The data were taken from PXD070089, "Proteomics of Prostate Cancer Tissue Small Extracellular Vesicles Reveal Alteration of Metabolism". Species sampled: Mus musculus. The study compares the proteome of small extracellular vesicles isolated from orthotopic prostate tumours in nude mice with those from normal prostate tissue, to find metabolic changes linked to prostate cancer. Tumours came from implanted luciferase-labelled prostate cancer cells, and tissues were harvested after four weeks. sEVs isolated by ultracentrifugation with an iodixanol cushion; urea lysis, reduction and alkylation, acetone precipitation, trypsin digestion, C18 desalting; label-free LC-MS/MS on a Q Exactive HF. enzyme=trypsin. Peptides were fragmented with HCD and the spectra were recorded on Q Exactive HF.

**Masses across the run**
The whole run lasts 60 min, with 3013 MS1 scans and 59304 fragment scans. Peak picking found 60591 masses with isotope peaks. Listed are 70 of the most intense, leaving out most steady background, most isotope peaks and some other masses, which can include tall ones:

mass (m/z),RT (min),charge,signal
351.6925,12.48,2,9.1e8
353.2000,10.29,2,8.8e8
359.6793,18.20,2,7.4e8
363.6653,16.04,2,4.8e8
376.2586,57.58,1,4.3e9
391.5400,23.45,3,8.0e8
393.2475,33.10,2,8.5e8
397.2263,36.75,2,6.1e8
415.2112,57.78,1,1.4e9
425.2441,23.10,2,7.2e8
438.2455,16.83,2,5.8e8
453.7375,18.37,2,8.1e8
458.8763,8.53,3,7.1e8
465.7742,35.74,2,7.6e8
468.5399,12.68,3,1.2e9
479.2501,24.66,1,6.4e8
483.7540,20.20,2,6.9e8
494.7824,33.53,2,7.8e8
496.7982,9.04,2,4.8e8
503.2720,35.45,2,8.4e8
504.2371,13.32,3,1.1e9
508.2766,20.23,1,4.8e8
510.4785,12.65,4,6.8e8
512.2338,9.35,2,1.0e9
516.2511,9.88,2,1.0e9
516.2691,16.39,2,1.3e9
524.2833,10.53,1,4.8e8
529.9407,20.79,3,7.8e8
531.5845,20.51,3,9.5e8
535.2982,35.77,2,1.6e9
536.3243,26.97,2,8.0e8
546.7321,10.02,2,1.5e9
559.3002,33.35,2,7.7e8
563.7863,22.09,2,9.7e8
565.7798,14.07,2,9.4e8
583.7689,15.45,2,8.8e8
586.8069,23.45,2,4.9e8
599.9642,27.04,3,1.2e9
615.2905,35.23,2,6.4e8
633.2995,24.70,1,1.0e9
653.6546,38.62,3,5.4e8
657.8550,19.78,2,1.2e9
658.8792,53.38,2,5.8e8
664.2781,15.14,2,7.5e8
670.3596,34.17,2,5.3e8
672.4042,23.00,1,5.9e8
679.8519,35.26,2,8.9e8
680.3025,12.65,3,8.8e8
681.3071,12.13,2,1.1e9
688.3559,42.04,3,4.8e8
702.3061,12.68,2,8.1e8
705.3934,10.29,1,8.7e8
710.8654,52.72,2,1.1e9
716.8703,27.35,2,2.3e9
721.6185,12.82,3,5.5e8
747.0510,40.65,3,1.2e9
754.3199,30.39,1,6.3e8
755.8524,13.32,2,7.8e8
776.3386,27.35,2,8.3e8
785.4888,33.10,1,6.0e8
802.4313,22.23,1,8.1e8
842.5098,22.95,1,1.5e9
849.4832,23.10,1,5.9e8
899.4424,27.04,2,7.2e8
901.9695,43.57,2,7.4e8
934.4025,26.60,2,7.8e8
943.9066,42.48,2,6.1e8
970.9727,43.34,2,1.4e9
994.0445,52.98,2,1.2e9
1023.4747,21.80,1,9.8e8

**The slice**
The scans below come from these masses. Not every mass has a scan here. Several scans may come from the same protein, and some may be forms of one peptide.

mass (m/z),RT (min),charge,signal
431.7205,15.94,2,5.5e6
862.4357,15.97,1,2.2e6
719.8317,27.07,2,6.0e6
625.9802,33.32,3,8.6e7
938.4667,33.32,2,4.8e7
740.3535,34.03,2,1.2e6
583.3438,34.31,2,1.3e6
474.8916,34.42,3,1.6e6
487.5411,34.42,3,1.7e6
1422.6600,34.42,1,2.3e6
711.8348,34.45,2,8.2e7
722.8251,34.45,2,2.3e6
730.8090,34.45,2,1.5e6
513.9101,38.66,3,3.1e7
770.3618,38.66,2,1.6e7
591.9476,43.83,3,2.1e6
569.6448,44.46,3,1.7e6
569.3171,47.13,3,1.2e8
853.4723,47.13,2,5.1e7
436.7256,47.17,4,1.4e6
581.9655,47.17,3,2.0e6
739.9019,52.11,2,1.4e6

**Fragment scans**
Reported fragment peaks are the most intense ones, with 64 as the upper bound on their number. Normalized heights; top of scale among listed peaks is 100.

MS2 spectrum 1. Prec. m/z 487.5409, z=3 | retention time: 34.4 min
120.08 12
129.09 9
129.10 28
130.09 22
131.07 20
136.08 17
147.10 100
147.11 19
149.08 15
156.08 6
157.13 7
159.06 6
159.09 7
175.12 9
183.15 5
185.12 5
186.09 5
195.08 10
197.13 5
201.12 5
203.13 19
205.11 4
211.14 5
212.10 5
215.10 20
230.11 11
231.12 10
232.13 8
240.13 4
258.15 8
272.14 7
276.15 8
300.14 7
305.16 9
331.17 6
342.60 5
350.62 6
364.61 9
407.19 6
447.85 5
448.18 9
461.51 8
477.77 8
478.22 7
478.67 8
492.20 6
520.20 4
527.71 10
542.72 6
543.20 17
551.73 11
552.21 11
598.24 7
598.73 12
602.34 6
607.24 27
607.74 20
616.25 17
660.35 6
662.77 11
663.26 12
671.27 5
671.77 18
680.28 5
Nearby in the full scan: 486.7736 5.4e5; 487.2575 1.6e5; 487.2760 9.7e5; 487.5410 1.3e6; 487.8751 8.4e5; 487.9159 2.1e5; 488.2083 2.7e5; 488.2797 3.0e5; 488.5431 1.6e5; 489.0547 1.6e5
Peptide: TQEAMEAALAMEK, carrying a calcium ion in place of two protons (+37.947 Da) at an undetermined site
Match probability: 90%
Other candidates: none close
What each peak is:
120.08 12 ?
129.09 9 ?
129.10 28 y1-H2O
130.09 22 y1-NH3
131.07 20 ?
136.08 17 ?
147.10 100 ?
147.11 19 y1
149.08 15 ?
156.08 6 ?
157.13 7 ?
159.06 6 ?
159.09 7 ?
175.12 9 ?
183.15 5 ?
185.12 5 ?
186.09 5 ?
195.08 10 ?
197.13 5 ?
201.12 5 ?
203.13 19 ?
205.11 4 ?
211.14 5 ?
212.10 5 b2-H2O
215.10 20 ?
230.11 11 b2
231.12 10 ?
232.13 8 ?
240.13 4 ?
258.15 8 y2-H2O
272.14 7 ?
276.15 8 y2
300.14 7 ?
305.16 9 ?
331.17 6 ?
342.60 5 ?
350.62 6 ?
364.61 9 ?
407.19 6 y3
447.85 5 ?
448.18 9 ?
461.51 8 ?
477.77 8 ?
478.22 7 ?
478.67 8 ?
492.20 6 ?
520.20 4 ?
527.71 10 ?
542.72 6 y10-H2O^2+
543.20 17 ?
551.73 11 y10^2+
552.21 11 ?
598.24 7 ?
598.73 12 ?
602.34 6 ?
607.24 27 y11-H2O^2+
607.74 20 y11-NH3^2+
616.25 17 y11^2+
660.35 6 ?
662.77 11 ?
663.26 12 ?
671.27 5 y12-H2O^2+
671.77 18 y12-NH3^2+
680.28 5 y12^2+

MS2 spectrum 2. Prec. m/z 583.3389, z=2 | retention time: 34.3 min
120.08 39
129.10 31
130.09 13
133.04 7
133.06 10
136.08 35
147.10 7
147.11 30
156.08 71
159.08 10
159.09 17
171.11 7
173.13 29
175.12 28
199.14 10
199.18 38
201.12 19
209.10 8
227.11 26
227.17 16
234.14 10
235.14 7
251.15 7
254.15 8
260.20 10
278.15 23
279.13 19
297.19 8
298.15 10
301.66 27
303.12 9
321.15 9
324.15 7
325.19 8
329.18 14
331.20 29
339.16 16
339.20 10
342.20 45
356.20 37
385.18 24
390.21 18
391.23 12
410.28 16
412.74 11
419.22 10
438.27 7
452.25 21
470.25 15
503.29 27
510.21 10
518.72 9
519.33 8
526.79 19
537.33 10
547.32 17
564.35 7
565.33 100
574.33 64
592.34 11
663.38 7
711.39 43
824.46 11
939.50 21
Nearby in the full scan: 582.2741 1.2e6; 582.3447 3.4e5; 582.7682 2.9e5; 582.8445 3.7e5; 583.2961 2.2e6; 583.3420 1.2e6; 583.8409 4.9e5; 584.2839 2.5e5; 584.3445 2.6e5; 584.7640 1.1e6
Peptide: LLDLHALGSAR
Match probability: 99%
Other candidates: none close
What each peak is:
120.08 39 ?
129.10 31 ?
130.09 13 ?
133.04 7 ?
133.06 10 ?
136.08 35 ?
147.10 7 ?
147.11 30 ?
156.08 71 ?
159.08 10 ?
159.09 17 ?
171.11 7 ?
173.13 29 ?
175.12 28 y1
199.14 10 ?
199.18 38 a2
201.12 19 ?
209.10 8 ?
227.11 26 ?
227.17 16 b2
234.14 10 ?
235.14 7 ?
251.15 7 ?
254.15 8 ?
260.20 10 ?
278.15 23 ?
279.13 19 ?
297.19 8 ?
298.15 10 ?
301.66 27 ?
303.12 9 ?
321.15 9 ?
324.15 7 ?
325.19 8 ?
329.18 14 internal ALGS
331.20 29 ?
339.16 16 ?
339.20 10 ?
342.20 45 b3
356.20 37 y7^2+
385.18 24 ?
390.21 18 y4
391.23 12 ?
410.28 16 ?
412.74 11 y8^2+
419.22 10 ?
438.27 7 ?
452.25 21 ?
470.25 15 y9^2+
503.29 27 y5
510.21 10 ?
518.72 9 ?
519.33 8 ?
526.79 19 y10^2+
537.33 10 ?
547.32 17 ?
564.35 7 a5
565.33 100 ?
574.33 64 y6
592.34 11 b5
663.38 7 b6
711.39 43 y7
824.46 11 y8
939.50 21 y9

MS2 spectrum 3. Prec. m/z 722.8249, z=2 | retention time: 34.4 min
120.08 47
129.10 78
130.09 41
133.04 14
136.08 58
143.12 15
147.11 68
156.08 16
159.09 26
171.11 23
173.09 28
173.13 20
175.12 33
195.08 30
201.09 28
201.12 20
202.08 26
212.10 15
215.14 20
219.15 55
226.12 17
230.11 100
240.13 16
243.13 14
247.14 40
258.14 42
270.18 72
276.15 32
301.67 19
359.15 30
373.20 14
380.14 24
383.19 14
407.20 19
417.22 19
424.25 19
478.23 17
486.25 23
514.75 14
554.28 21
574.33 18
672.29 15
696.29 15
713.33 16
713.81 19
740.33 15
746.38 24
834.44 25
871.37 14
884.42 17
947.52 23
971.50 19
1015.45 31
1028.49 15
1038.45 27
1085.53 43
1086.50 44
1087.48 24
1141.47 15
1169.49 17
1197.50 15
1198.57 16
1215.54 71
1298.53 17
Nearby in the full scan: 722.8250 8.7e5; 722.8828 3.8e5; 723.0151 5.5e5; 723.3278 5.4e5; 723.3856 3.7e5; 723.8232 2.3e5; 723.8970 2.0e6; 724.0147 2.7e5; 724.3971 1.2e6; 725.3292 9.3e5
Relative to scan 1, the neutral mass is about 15.97 Da lighter. Recurring here: that scan's b2, y1, y2 and y3. Moved by the same mass, divided by the ion's charge: scan 1's y12^2+ to 672.29.
Peptide: TQEAMEAALAMEK with a sodium ion in place of a proton (+21.982 Da) (unlocalised)
Match probability: 90%
Other candidates: none close
What each peak is:
120.08 47 ?
129.10 78 y1-H2O
130.09 41 y1-NH3
133.04 14 ?
136.08 58 ?
143.12 15 ?
147.11 68 y1
156.08 16 ?
159.09 26 ?
171.11 23 ?
173.09 28 ?
173.13 20 ?
175.12 33 ?
195.08 30 ?
201.09 28 ?
201.12 20 ?
202.08 26 ?
212.10 15 b2-H2O
215.14 20 ?
219.15 55 ?
226.12 17 ?
230.11 100 b2
240.13 16 ?
243.13 14 ?
247.14 40 ?
258.14 42 y2-H2O
270.18 72 ?
276.15 32 y2
301.67 19 ?
359.15 30 b3
373.20 14 ?
380.14 24 ?
383.19 14 ?
407.20 19 y3
417.22 19 ?
424.25 19 ?
478.23 17 y4
486.25 23 ?
514.75 14 ?
554.28 21 ?
574.33 18 ?
672.29 15 y12^2+
696.29 15 ?
713.33 16 ?
713.81 19 precursor-H2O^2+
740.33 15 ?
746.38 24 ?
834.44 25 ?
871.37 14 ?
884.42 17 y8
947.52 23 ?
971.50 19 ?
1015.45 31 y9
1028.49 15 ?
1038.45 27 b10
1085.53 43 ?
1086.50 44 y10
1087.48 24 ?
1141.47 15 ?
1169.49 17 b11
1197.50 15 ?
1198.57 16 ?
1215.54 71 y11
1298.53 17 b12

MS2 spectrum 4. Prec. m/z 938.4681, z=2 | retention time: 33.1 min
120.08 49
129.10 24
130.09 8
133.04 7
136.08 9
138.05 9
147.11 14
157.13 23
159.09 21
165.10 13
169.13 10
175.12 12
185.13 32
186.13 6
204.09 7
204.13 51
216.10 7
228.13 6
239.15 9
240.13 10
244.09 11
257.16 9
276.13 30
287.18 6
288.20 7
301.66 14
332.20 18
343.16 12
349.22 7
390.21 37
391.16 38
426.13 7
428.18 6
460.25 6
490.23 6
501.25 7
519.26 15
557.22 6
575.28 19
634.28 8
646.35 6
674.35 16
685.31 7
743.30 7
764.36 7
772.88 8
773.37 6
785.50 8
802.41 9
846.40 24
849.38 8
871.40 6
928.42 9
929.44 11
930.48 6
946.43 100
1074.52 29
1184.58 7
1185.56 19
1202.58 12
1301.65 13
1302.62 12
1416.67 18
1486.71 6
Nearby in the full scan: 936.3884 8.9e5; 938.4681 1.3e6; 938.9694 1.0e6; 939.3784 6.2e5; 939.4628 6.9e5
Peptide: ALFQDVQKPSQDEWGK
Match probability: 99%
Other candidates: none close
What each peak is:
120.08 49 Imm-F
129.10 24 y1-H2O
130.09 8 y1-NH3
133.04 7 ?
136.08 9 ?
138.05 9 ?
147.11 14 y1
157.13 23 a2
159.09 21 Imm-W
165.10 13 ?
169.13 10 ?
175.12 12 ?
185.13 32 b2
186.13 6 y2-H2O
204.09 7 ?
204.13 51 y2
216.10 7 internal SQ
228.13 6 internal VQ
239.15 9 ?
240.13 10 ?
244.09 11 internal QD
257.16 9 internal QK
276.13 30 internal FQ
287.18 6 ?
288.20 7 ?
301.66 14 ?
332.20 18 b3
343.16 12 internal QDV
349.22 7 ?
390.21 37 y3
391.16 38 internal FQD
426.13 7 ?
428.18 6 internal PSQD
460.25 6 b4
490.23 6 internal FQDV
501.25 7 y4-H2O
519.26 15 y4
557.22 6 internal PSQDE
575.28 19 b5
634.28 8 y5
646.35 6 a6
674.35 16 b6
685.31 7 ?
743.30 7 internal PSQDEW
764.36 7 y13-NH3^2+
772.88 8 y13^2+
773.37 6 ?
785.50 8 ?
802.41 9 b7
846.40 24 y14^2+
849.38 8 y7
871.40 6 ?
928.42 9 y8-H2O
929.44 11 ?
930.48 6 ?
946.43 100 y8
1074.52 29 y9
1184.58 7 ?
1185.56 19 y10-NH3
1202.58 12 y10
1301.65 13 y11
1302.62 12 ?
1416.67 18 y12
1486.71 6 b13

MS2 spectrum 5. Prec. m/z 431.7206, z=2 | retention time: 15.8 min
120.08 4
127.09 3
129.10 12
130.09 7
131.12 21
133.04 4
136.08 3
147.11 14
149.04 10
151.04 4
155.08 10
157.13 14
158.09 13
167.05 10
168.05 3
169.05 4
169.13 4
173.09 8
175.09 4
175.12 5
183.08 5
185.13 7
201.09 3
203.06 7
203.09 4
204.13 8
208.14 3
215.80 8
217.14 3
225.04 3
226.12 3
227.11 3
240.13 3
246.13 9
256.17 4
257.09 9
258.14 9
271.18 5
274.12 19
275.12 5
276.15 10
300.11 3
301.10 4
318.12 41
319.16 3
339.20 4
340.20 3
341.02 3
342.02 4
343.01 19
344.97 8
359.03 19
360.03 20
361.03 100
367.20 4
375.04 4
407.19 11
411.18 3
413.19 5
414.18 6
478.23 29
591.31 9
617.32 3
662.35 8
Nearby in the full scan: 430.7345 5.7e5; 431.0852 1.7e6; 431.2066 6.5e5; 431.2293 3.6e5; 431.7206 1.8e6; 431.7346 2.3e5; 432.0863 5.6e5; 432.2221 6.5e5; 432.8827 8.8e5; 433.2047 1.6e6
Compared with scan 3, this peptide measures about 582.21 Da lighter. Recurring here: scan 3's y1, y2, y3 and y4.
Peptide: EAALAMEK
Match probability: 99%
Other candidates: none close
What each peak is:
120.08 4 ?
127.09 3 ?
129.10 12 y1-H2O
130.09 7 y1-NH3
131.12 21 ?
133.04 4 ?
136.08 3 ?
147.11 14 y1
149.04 10 ?
151.04 4 ?
155.08 10 ?
157.13 14 ?
158.09 13 ?
167.05 10 ?
168.05 3 ?
169.05 4 ?
169.13 4 ?
173.09 8 a2
175.09 4 ?
175.12 5 ?
183.08 5 b2-H2O
185.13 7 ?
201.09 3 b2
203.06 7 ?
203.09 4 ?
204.13 8 ?
208.14 3 ?
215.80 8 ?
217.14 3 ?
225.04 3 ?
226.12 3 ?
227.11 3 ?
240.13 3 ?
246.13 9 ?
256.17 4 ?
257.09 9 ?
258.14 9 y2-H2O
271.18 5 ?
274.12 19 ?
275.12 5 ?
276.15 10 y2
300.11 3 ?
301.10 4 ?
318.12 41 ?
319.16 3 ?
339.20 4 ?
340.20 3 ?
341.02 3 ?
342.02 4 ?
343.01 19 ?
344.97 8 ?
359.03 19 ?
360.03 20 ?
361.03 100 ?
367.20 4 y7^2+
375.04 4 ?
407.19 11 y3
411.18 3 ?
413.19 5 ?
414.18 6 ?
478.23 29 y4
591.31 9 y5
617.32 3 ?
662.35 8 y6

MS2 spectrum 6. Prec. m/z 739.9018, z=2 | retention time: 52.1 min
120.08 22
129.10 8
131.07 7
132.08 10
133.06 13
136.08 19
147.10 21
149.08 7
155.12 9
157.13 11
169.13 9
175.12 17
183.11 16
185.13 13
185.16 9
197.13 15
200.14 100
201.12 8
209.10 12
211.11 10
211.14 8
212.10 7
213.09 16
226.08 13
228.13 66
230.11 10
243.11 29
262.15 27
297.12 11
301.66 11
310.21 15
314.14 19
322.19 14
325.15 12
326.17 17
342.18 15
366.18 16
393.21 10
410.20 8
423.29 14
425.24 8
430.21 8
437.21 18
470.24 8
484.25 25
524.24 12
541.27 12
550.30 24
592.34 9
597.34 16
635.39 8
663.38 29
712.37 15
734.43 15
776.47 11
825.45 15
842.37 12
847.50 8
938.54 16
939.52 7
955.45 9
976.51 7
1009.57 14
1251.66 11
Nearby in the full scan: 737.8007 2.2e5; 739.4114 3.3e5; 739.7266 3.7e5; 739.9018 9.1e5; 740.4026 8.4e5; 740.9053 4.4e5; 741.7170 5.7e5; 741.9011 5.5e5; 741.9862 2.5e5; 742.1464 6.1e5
Peptide: NLNQALLDLHALGS
Match probability: 99%
Other candidates: none close
What each peak is:
120.08 22 ?
129.10 8 ?
131.07 7 ?
132.08 10 ?
133.06 13 ?
136.08 19 ?
147.10 21 ?
149.08 7 ?
155.12 9 ?
157.13 11 ?
169.13 9 ?
175.12 17 ?
183.11 16 ?
185.13 13 ?
185.16 9 ?
197.13 15 ?
200.14 100 a2
201.12 8 ?
209.10 12 ?
211.11 10 b2-NH3
211.14 8 ?
212.10 7 ?
213.09 16 ?
226.08 13 ?
228.13 66 b2
230.11 10 ?
243.11 29 ?
262.15 27 ?
297.12 11 ?
301.66 11 ?
310.21 15 ?
314.14 19 internal NQA
322.19 14 internal LHA
325.15 12 b3-NH3
326.17 17 ?
342.18 15 b3
366.18 16 internal DLH
393.21 10 ?
410.20 8 ?
423.29 14 ?
425.24 8 ?
430.21 8 ?
437.21 18 internal DLHA
470.24 8 b4
484.25 25 y5
524.24 12 b5-NH3
541.27 12 b5
550.30 24 ?
592.34 9 ?
597.34 16 y6
635.39 8 ?
663.38 29 ?
712.37 15 y7
734.43 15 ?
776.47 11 ?
825.45 15 y8
842.37 12 ?
847.50 8 ?
938.54 16 y9
939.52 7 ?
955.45 9 ?
976.51 7 ?
1009.57 14 y10
1251.66 11 y12

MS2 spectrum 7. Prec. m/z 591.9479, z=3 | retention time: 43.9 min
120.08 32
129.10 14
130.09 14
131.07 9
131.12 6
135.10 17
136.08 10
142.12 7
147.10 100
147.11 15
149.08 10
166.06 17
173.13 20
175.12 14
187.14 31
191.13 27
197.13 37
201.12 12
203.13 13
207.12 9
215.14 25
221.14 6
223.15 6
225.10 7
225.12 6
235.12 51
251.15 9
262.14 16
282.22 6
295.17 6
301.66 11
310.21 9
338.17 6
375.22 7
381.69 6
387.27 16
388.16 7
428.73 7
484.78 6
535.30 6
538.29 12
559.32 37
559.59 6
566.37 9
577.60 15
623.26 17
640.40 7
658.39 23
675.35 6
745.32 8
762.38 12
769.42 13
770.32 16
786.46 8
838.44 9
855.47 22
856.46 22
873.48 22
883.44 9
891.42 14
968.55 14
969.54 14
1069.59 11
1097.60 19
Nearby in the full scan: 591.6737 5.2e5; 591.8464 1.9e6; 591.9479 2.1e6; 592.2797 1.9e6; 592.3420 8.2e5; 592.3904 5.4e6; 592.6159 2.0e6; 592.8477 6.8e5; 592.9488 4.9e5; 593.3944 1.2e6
Peptide: PHLC(cam)DFLESHYLDK
Match probability: 99%
Other candidates: none close
What each peak is:
120.08 32 Imm-F
129.10 14 y1-H2O
130.09 14 y1-NH3
131.07 9 ?
131.12 6 ?
135.10 17 ?
136.08 10 Imm-Y
142.12 7 ?
147.10 100 ?
147.11 15 y1
149.08 10 ?
166.06 17 ?
173.13 20 ?
175.12 14 ?
187.14 31 ?
191.13 27 ?
197.13 37 ?
201.12 12 ?
203.13 13 ?
207.12 9 a2
215.14 25 ?
221.14 6 ?
223.15 6 ?
225.10 7 ?
225.12 6 ?
235.12 51 b2
251.15 9 ?
262.14 16 y2
282.22 6 ?
295.17 6 ?
301.66 11 ?
310.21 9 ?
338.17 6 y5^2+
375.22 7 y3
381.69 6 y6^2+
387.27 16 ?
388.16 7 internal SHY
428.73 7 ?
484.78 6 ?
535.30 6 ?
538.29 12 y4
559.32 37 ?
559.59 6 y13^3+
566.37 9 ?
577.60 15 ?
623.26 17 b5
640.40 7 ?
658.39 23 ?
675.35 6 y5
745.32 8 ?
762.38 12 y6
769.42 13 ?
770.32 16 b6
786.46 8 ?
838.44 9 ?
855.47 22 ?
856.46 22 ?
873.48 22 ?
883.44 9 ?
891.42 14 y7
968.55 14 ?
969.54 14 ?
1069.59 11 ?
1097.60 19 ?

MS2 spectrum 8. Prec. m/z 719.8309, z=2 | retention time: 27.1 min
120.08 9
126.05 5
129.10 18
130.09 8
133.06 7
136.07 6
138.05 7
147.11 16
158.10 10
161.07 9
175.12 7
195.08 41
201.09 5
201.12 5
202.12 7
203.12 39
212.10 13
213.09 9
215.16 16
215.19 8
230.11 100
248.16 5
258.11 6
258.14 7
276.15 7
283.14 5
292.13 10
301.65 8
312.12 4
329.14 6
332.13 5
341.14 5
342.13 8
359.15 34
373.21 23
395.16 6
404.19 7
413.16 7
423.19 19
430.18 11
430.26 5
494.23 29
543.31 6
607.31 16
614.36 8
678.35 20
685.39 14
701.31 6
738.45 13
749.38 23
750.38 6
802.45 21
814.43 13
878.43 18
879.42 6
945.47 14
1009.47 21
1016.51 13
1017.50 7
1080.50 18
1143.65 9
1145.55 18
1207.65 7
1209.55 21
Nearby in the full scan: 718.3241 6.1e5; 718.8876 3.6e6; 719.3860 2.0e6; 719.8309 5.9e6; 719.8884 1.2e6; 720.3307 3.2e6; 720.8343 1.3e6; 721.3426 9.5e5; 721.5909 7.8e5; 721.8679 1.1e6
Against scan 3, this peptide measures about 5.99 Da lighter. Shared peaks include scan 3's b2, b3, y1 and y2. Shifted by that mass: that scan's y8 to 878.43, y9 to 1009.47, y10 to 1080.50, y11 to 1209.55.
Peptide: TQEAMEAALAM(ox)EK
Match probability: 99%
Other candidates: none close
What each peak is:
120.08 9 ?
126.05 5 ?
129.10 18 y1-H2O
130.09 8 y1-NH3
133.06 7 ?
136.07 6 ?
138.05 7 ?
147.11 16 y1
158.10 10 ?
161.07 9 ?
175.12 7 ?
195.08 41 ?
201.09 5 internal EA
201.12 5 ?
202.12 7 a2
203.12 39 ?
212.10 13 b2-H2O
213.09 9 b2-NH3
215.16 16 ?
215.19 8 ?
230.11 100 b2
248.16 5 ?
258.11 6 internal QE
258.14 7 y2-H2O
276.15 7 y2
283.14 5 ?
292.13 10 ?
301.65 8 ?
312.12 4 ?
329.14 6 ?
332.13 5 internal EAM
341.14 5 b3-H2O
342.13 8 b3-NH3
359.15 34 b3
373.21 23 ?
395.16 6 ?
404.19 7 ?
413.16 7 b4-NH3
423.19 19 y3
430.18 11 ?
430.26 5 ?
494.23 29 y4
543.31 6 ?
607.31 16 y5
614.36 8 ?
678.35 20 y6
685.39 14 y7-CH4SO
701.31 6 ?
738.45 13 ?
749.38 23 y7
750.38 6 ?
802.45 21 ?
814.43 13 y8-CH4SO
878.43 18 y8
879.42 6 ?
945.47 14 y9-CH4SO
1009.47 21 y9
1016.51 13 y10-CH4SO
1017.50 7 ?
1080.50 18 y10
1143.65 9 ?
1145.55 18 y11-CH4SO
1207.65 7 ?
1209.55 21 y11

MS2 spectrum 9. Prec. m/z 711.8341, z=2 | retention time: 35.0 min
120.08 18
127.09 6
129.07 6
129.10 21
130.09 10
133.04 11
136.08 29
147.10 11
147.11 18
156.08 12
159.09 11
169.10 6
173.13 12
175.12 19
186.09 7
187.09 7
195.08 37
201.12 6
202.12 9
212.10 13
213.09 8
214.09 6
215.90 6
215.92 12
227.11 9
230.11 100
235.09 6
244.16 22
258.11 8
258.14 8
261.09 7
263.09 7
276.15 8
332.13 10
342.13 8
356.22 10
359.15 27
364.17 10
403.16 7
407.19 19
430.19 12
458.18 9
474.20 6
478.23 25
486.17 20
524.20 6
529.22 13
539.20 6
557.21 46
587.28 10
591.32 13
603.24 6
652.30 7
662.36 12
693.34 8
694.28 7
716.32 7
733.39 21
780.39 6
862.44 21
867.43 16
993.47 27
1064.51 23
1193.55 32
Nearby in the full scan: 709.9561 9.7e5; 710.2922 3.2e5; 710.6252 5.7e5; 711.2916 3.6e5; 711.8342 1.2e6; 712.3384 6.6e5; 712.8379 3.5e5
Relative to scan 8, the neutral mass is about 15.99 Da lighter. Recurring here: scan 8's b2, b3, y1 and y2. Moved by the same mass: scan 8's y3 to 407.19, y4 to 478.23, y5 to 591.32, y6 to 662.36, y7 to 733.39.
Peptide: TQEAMEAALAMEK
Match probability: 99%
Other candidates: none close
What each peak is:
120.08 18 ?
127.09 6 ?
129.07 6 ?
129.10 21 y1-H2O
130.09 10 y1-NH3
133.04 11 ?
136.08 29 ?
147.10 11 ?
147.11 18 y1
156.08 12 ?
159.09 11 ?
169.10 6 ?
173.13 12 ?
175.12 19 ?
186.09 7 ?
187.09 7 ?
195.08 37 ?
201.12 6 ?
202.12 9 a2
212.10 13 b2-H2O
213.09 8 b2-NH3
214.09 6 ?
215.90 6 ?
215.92 12 ?
227.11 9 ?
230.11 100 b2
235.09 6 ?
244.16 22 ?
258.11 8 internal QE
258.14 8 y2-H2O
261.09 7 internal ME
263.09 7 ?
276.15 8 y2
332.13 10 internal EAM
342.13 8 b3-NH3
356.22 10 ?
359.15 27 b3
364.17 10 ?
403.16 7 internal AMEA
407.19 19 y3
430.19 12 b4
458.18 9 ?
474.20 6 ?
478.23 25 y4
486.17 20 ?
524.20 6 ?
529.22 13 ?
539.20 6 ?
557.21 46 ?
587.28 10 ?
591.32 13 y5
603.24 6 ?
652.30 7 y12-H2O^2+
662.36 12 y6
693.34 8 ?
694.28 7 ?
716.32 7 ?
733.39 21 y7
780.39 6 ?
862.44 21 y8
867.43 16 ?
993.47 27 y9
1064.51 23 y10
1193.55 32 y11

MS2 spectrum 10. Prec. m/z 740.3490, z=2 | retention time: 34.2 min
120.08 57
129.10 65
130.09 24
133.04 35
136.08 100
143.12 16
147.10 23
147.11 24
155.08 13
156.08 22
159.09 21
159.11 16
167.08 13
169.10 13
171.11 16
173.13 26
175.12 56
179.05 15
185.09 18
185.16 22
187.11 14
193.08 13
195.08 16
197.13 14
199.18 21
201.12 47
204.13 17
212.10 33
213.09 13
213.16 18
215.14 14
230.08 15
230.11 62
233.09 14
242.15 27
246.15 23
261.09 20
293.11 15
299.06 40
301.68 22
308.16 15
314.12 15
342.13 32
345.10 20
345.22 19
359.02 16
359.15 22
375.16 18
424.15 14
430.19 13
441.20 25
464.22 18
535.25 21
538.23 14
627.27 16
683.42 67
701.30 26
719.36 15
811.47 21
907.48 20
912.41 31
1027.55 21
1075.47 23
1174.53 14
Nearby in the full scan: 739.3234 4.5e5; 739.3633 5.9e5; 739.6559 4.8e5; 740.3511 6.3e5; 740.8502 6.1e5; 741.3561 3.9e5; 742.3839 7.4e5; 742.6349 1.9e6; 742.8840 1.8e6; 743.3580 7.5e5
Peptide: TQEAMEAALAME(cam)K
Match probability: 45%
Other candidates: TQEAMEAALAM(cam)EK, probability 25%; other, probability 30%
What each peak is for the leading candidate:
120.08 57 ?
129.10 65 y1-H2O
130.09 24 y1-NH3
133.04 35 ?
136.08 100 ?
143.12 16 ?
147.10 23 ?
147.11 24 y1
155.08 13 ?
156.08 22 ?
159.09 21 ?
159.11 16 ?
167.08 13 ?
169.10 13 ?
171.11 16 ?
173.13 26 ?
175.12 56 ?
179.05 15 ?
185.09 18 ?
185.16 22 ?
187.11 14 ?
193.08 13 ?
195.08 16 ?
197.13 14 ?
199.18 21 ?
201.12 47 ?
204.13 17 ?
212.10 33 b2-H2O
213.09 13 b2-NH3
213.16 18 ?
215.14 14 ?
230.08 15 ?
230.11 62 b2
233.09 14 ?
242.15 27 ?
246.15 23 ?
261.09 20 ?
293.11 15 ?
299.06 40 ?
301.68 22 ?
308.16 15 ?
314.12 15 ?
342.13 32 b3-NH3
345.10 20 ?
345.22 19 ?
359.02 16 ?
359.15 22 b3
375.16 18 ?
424.15 14 ?
430.19 13 b4
441.20 25 ?
464.22 18 y3
535.25 21 y4
538.23 14 ?
627.27 16 ?
683.42 67 ?
701.30 26 ?
719.36 15 y6
811.47 21 ?
907.48 20 ?
912.41 31 ?
1027.55 21 ?
1075.47 23 ?
1174.53 14 ?

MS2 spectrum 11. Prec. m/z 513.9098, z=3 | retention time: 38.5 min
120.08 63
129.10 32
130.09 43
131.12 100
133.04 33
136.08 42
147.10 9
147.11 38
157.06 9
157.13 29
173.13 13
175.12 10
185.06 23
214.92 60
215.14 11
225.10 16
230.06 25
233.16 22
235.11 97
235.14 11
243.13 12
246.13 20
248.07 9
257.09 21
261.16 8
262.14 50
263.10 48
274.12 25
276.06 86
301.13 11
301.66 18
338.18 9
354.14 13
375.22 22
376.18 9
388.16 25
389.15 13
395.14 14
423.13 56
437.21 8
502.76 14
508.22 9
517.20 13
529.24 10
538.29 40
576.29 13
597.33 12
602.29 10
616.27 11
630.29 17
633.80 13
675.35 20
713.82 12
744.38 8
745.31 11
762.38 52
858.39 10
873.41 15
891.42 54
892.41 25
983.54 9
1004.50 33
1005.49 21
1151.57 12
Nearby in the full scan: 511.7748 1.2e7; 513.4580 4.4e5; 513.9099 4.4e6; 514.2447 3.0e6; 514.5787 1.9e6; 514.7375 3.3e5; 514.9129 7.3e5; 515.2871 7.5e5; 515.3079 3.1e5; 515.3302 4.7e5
Compared with scan 7, this peptide measures about 234.11 Da lighter. Shared peaks include that scan's y1, y2, y3, y4, y5, y5^2+, y6 and y7. Shifted by that mass: scan 7's b5 to 389.15 (b3 here).
Peptide: LC(cam)DFLESHYLDK
Match probability: 99%
Other candidates: none close
What each peak is:
120.08 63 Imm-F
129.10 32 y1-H2O
130.09 43 y1-NH3
131.12 100 ?
133.04 33 Imm-C(cam)
136.08 42 Imm-Y
147.10 9 ?
147.11 38 y1
157.06 9 ?
157.13 29 ?
173.13 13 ?
175.12 10 ?
185.06 23 ?
214.92 60 ?
215.14 11 ?
225.10 16 ?
230.06 25 ?
233.16 22 ?
235.11 97 ?
235.14 11 ?
243.13 12 ?
246.13 20 a2
248.07 9 ?
257.09 21 ?
261.16 8 ?
262.14 50 y2
263.10 48 ?
274.12 25 b2
276.06 86 ?
301.13 11 ?
301.66 18 ?
338.18 9 y5^2+
354.14 13 internal ESH
375.22 22 y3
376.18 9 internal DFL
388.16 25 internal SHY
389.15 13 b3
395.14 14 ?
423.13 56 internal C(cam)DF
437.21 8 y7-H2O^2+
502.76 14 y8^2+
508.22 9 ?
517.20 13 internal ESHY
529.24 10 internal HYLD
538.29 40 y4
576.29 13 y9^2+
597.33 12 ?
602.29 10 ?
616.27 11 ?
630.29 17 ?
633.80 13 y10^2+
675.35 20 y5
713.82 12 y11^2+
744.38 8 y6-H2O
745.31 11 ?
762.38 52 y6
858.39 10 ?
873.41 15 y7-H2O
891.42 54 y7
892.41 25 ?
983.54 9 ?
1004.50 33 y8
1005.49 21 ?
1151.57 12 y9

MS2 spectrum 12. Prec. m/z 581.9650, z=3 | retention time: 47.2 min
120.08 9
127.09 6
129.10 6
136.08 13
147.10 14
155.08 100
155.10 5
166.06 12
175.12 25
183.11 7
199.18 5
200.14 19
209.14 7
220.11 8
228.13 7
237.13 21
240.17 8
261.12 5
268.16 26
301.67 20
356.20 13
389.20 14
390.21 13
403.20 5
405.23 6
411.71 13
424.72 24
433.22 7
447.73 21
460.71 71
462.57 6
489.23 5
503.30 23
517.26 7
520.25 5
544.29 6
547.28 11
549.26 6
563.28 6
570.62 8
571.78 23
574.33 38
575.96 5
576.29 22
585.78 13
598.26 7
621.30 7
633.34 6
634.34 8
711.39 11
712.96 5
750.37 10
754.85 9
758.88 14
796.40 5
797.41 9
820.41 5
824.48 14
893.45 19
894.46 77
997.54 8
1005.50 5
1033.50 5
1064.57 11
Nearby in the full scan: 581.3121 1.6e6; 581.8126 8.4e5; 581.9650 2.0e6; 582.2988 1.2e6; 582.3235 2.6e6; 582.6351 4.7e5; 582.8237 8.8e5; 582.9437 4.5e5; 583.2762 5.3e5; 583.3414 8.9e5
Relative to scan 2, the neutral mass is about 578.21 Da heavier. Shared peaks include scan 2's y1, y4, y5, y6, y7, y7^2+ and y8.
Peptide: NLNQALLDLHALGSAR plus a calcium ion in place of two protons (+37.947 Da), site not determined
Match probability: 90%
Other candidates: none close
What each peak is:
120.08 9 ?
127.09 6 ?
129.10 6 ?
136.08 13 ?
147.10 14 ?
155.08 100 ?
155.10 5 ?
166.06 12 ?
175.12 25 y1
183.11 7 ?
199.18 5 ?
200.14 19 a2
209.14 7 ?
220.11 8 ?
228.13 7 b2
237.13 21 ?
240.17 8 ?
261.12 5 ?
268.16 26 ?
301.67 20 ?
356.20 13 y7^2+
389.20 14 ?
390.21 13 y4
403.20 5 ?
405.23 6 ?
411.71 13 ?
424.72 24 ?
433.22 7 ?
447.73 21 ?
460.71 71 ?
462.57 6 ?
489.23 5 y9^2+
503.30 23 y5
517.26 7 ?
520.25 5 ?
544.29 6 ?
547.28 11 ?
549.26 6 ?
563.28 6 ?
570.62 8 ?
571.78 23 ?
574.33 38 y6
575.96 5 precursor-H2O^3+
576.29 22 precursor-NH3^3+
585.78 13 b10^2+
598.26 7 ?
621.30 7 b11^2+
633.34 6 ?
634.34 8 ?
711.39 11 y7
712.96 5 ?
750.37 10 y14-NH3^2+
754.85 9 ?
758.88 14 y14^2+
796.40 5 ?
797.41 9 ?
820.41 5 ?
824.48 14 y8
893.45 19 ?
894.46 77 ?
997.54 8 ?
1005.50 5 a9
1033.50 5 b9
1064.57 11 ?

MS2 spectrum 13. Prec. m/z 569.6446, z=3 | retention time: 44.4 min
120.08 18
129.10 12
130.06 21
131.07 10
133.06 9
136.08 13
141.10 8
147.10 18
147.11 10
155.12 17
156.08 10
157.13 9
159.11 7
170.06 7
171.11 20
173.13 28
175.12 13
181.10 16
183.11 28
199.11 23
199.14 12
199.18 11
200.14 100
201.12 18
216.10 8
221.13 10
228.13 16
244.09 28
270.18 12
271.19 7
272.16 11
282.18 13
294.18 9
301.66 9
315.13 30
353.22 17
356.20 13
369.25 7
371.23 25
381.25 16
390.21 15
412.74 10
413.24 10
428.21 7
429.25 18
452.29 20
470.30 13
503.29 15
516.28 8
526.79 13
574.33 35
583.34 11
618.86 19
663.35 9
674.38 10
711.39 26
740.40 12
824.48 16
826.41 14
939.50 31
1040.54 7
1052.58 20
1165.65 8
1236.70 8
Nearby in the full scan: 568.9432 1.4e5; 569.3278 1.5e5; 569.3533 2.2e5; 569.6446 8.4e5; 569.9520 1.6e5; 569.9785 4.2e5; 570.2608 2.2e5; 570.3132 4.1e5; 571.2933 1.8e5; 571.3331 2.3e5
Compared with scan 12, the neutral mass is about 36.96 Da lighter. Shared peaks include that scan's b2, y1, y4, y5, y6, y7, y7^2+ and y8. Shifted by that mass, divided by the ion's charge: that scan's y14^2+ to 740.40.
Peptide: NLN(deam)QALLDLHALGSAR
Match probability: 75%
Other candidates: NLNQ(deam)ALLDLHALGSAR, probability 20%
What each peak is for the leading candidate:
120.08 18 ?
129.10 12 ?
130.06 21 ?
131.07 10 ?
133.06 9 ?
136.08 13 ?
141.10 8 ?
147.10 18 ?
147.11 10 ?
155.12 17 ?
156.08 10 ?
157.13 9 ?
159.11 7 ?
170.06 7 ?
171.11 20 ?
173.13 28 ?
175.12 13 y1
181.10 16 ?
183.11 28 ?
199.11 23 ?
199.14 12 ?
199.18 11 ?
200.14 100 a2
201.12 18 ?
216.10 8 internal GSA
221.13 10 ?
228.13 16 b2
244.09 28 ?
270.18 12 ?
271.19 7 ?
272.16 11 ?
282.18 13 ?
294.18 9 ?
301.66 9 ?
315.13 30 internal N(deam)QA
353.22 17 ?
356.20 13 y7^2+
369.25 7 ?
371.23 25 ?
381.25 16 ?
390.21 15 y4
412.74 10 y8^2+
413.24 10 internal ALLD
428.21 7 internal LN(deam)QA
429.25 18 ?
452.29 20 ?
470.30 13 ?
503.29 15 y5
516.28 8 ?
526.79 13 y10^2+
574.33 35 y6
583.34 11 y11^2+
618.86 19 y12^2+
663.35 9 ?
674.38 10 ?
711.39 26 y7
740.40 12 y14^2+
824.48 16 y8
826.41 14 ?
939.50 31 y9
1040.54 7 ?
1052.58 20 y10
1165.65 8 ?
1236.70 8 y12

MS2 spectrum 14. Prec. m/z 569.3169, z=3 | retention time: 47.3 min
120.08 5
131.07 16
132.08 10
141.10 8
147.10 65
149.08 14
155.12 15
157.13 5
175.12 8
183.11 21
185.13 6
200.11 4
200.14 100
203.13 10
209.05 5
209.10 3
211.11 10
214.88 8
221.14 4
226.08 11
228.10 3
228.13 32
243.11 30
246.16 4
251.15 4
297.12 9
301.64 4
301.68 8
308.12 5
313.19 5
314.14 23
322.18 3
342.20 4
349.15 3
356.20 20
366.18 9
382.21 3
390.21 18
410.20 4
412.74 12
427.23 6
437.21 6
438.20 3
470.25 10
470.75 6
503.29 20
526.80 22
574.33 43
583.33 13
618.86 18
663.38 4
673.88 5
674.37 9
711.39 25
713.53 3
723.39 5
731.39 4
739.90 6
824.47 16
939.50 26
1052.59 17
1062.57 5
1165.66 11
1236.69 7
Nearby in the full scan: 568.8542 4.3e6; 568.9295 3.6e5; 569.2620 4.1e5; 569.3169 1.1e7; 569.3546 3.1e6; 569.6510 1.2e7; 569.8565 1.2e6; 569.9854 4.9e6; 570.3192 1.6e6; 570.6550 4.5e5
Compared with scan 12, the neutral mass is about 37.94 Da lighter. The peaks in common include scan 12's b2, y1, y4, y5, y6, y7, y7^2+ and y8. Shifted by that mass, divided by the ion's charge: scan 12's y14^2+ to 739.90.
Peptide: NLNQALLDLHALGSAR
Match probability: 99%
Other candidates: none close
What each peak is:
120.08 5 ?
131.07 16 ?
132.08 10 ?
141.10 8 ?
147.10 65 ?
149.08 14 ?
155.12 15 ?
157.13 5 internal AL-CO
175.12 8 y1
183.11 21 ?
185.13 6 internal AL
200.11 4 ?
200.14 100 a2
203.13 10 ?
209.05 5 ?
209.10 3 internal HA
211.11 10 b2-NH3
214.88 8 ?
221.14 4 ?
226.08 11 ?
228.10 3 ?
228.13 32 b2
243.11 30 internal NQ
246.16 4 y2
251.15 4 internal LH
297.12 9 ?
301.64 4 ?
301.68 8 ?
308.12 5 ?
313.19 5 internal QAL
314.14 23 internal NQA
322.18 3 internal LHA
342.20 4 internal LLD
349.15 3 ?
356.20 20 y7^2+
366.18 9 internal DLH
382.21 3 ?
390.21 18 y4
410.20 4 ?
412.74 12 y8^2+
427.23 6 internal LNQA
437.21 6 internal DLHA
438.20 3 ?
470.25 10 ?
470.75 6 ?
503.29 20 y5
526.80 22 y10^2+
574.33 43 y6
583.33 13 y11^2+
618.86 18 y12^2+
663.38 4 ?
673.88 5 y13-H2O^2+
674.37 9 y13-NH3^2+
711.39 25 y7
713.53 3 ?
723.39 5 ?
731.39 4 y14-NH3^2+
739.90 6 y14^2+
824.47 16 y8
939.50 26 y9
1052.59 17 y10
1062.57 5 ?
1165.66 11 y11
1236.69 7 y12

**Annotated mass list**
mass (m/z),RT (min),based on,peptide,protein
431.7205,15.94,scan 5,EAALAMEK,Ftl1
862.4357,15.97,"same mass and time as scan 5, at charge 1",EAALAMEK,Ftl1
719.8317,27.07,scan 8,TQEAMEAALAM(ox)EK,Ftl1
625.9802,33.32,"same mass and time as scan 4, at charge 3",ALFQDVQKPSQDEWGK,Ftl1
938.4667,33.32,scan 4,ALFQDVQKPSQDEWGK,Ftl1
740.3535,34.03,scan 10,TQEAMEAALAME(cam)K (only a guess),"Ftl1, if the peptide is right"
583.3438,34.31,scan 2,LLDLHALGSAR,Ftl1
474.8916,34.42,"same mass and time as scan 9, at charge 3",TQEAMEAALAMEK,Ftl1
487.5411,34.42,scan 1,TQEAMEAALAMEK with a calcium ion in place of two protons (+37.947 Da); the site is not settled,Ftl1
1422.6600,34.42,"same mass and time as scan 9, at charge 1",TQEAMEAALAMEK,Ftl1
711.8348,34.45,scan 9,TQEAMEAALAMEK,Ftl1
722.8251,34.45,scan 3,"TQEAMEAALAMEK and a sodium ion in place of a proton (+21.982 Da), position not fixed by the fragments",Ftl1
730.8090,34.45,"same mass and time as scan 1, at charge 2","TQEAMEAALAMEK and a calcium ion in place of two protons (+37.947 Da), position not fixed by the fragments",Ftl1
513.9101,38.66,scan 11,LC(cam)DFLESHYLDK,Ftl1
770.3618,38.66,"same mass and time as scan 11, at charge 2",LC(cam)DFLESHYLDK,Ftl1
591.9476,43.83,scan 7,PHLC(cam)DFLESHYLDK,Ftl1
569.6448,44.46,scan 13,NLN(deam)QALLDLHALGSAR (site uncertain),Ftl1
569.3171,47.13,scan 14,NLNQALLDLHALGSAR,Ftl1
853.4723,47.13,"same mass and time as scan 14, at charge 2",NLNQALLDLHALGSAR,Ftl1
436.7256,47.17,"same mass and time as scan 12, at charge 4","NLNQALLDLHALGSAR, carrying a calcium ion in place of two protons (+37.947 Da) at an undetermined site",Ftl1
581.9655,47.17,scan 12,"NLNQALLDLHALGSAR, carrying a calcium ion in place of two protons (+37.947 Da) at an undetermined site",Ftl1
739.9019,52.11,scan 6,NLNQALLDLHALGS,Ftl1

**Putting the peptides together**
- Scans 1, 2, 3, 4, 5, 6, 7, 8, 9, 11, 12, 13 and 14: 8 peptides of Ferritin light chain 1 (Ftl1, P29391). These scans cover residues 77-121 and 124-137 of its 183 residues. Scan 10 may belong here too.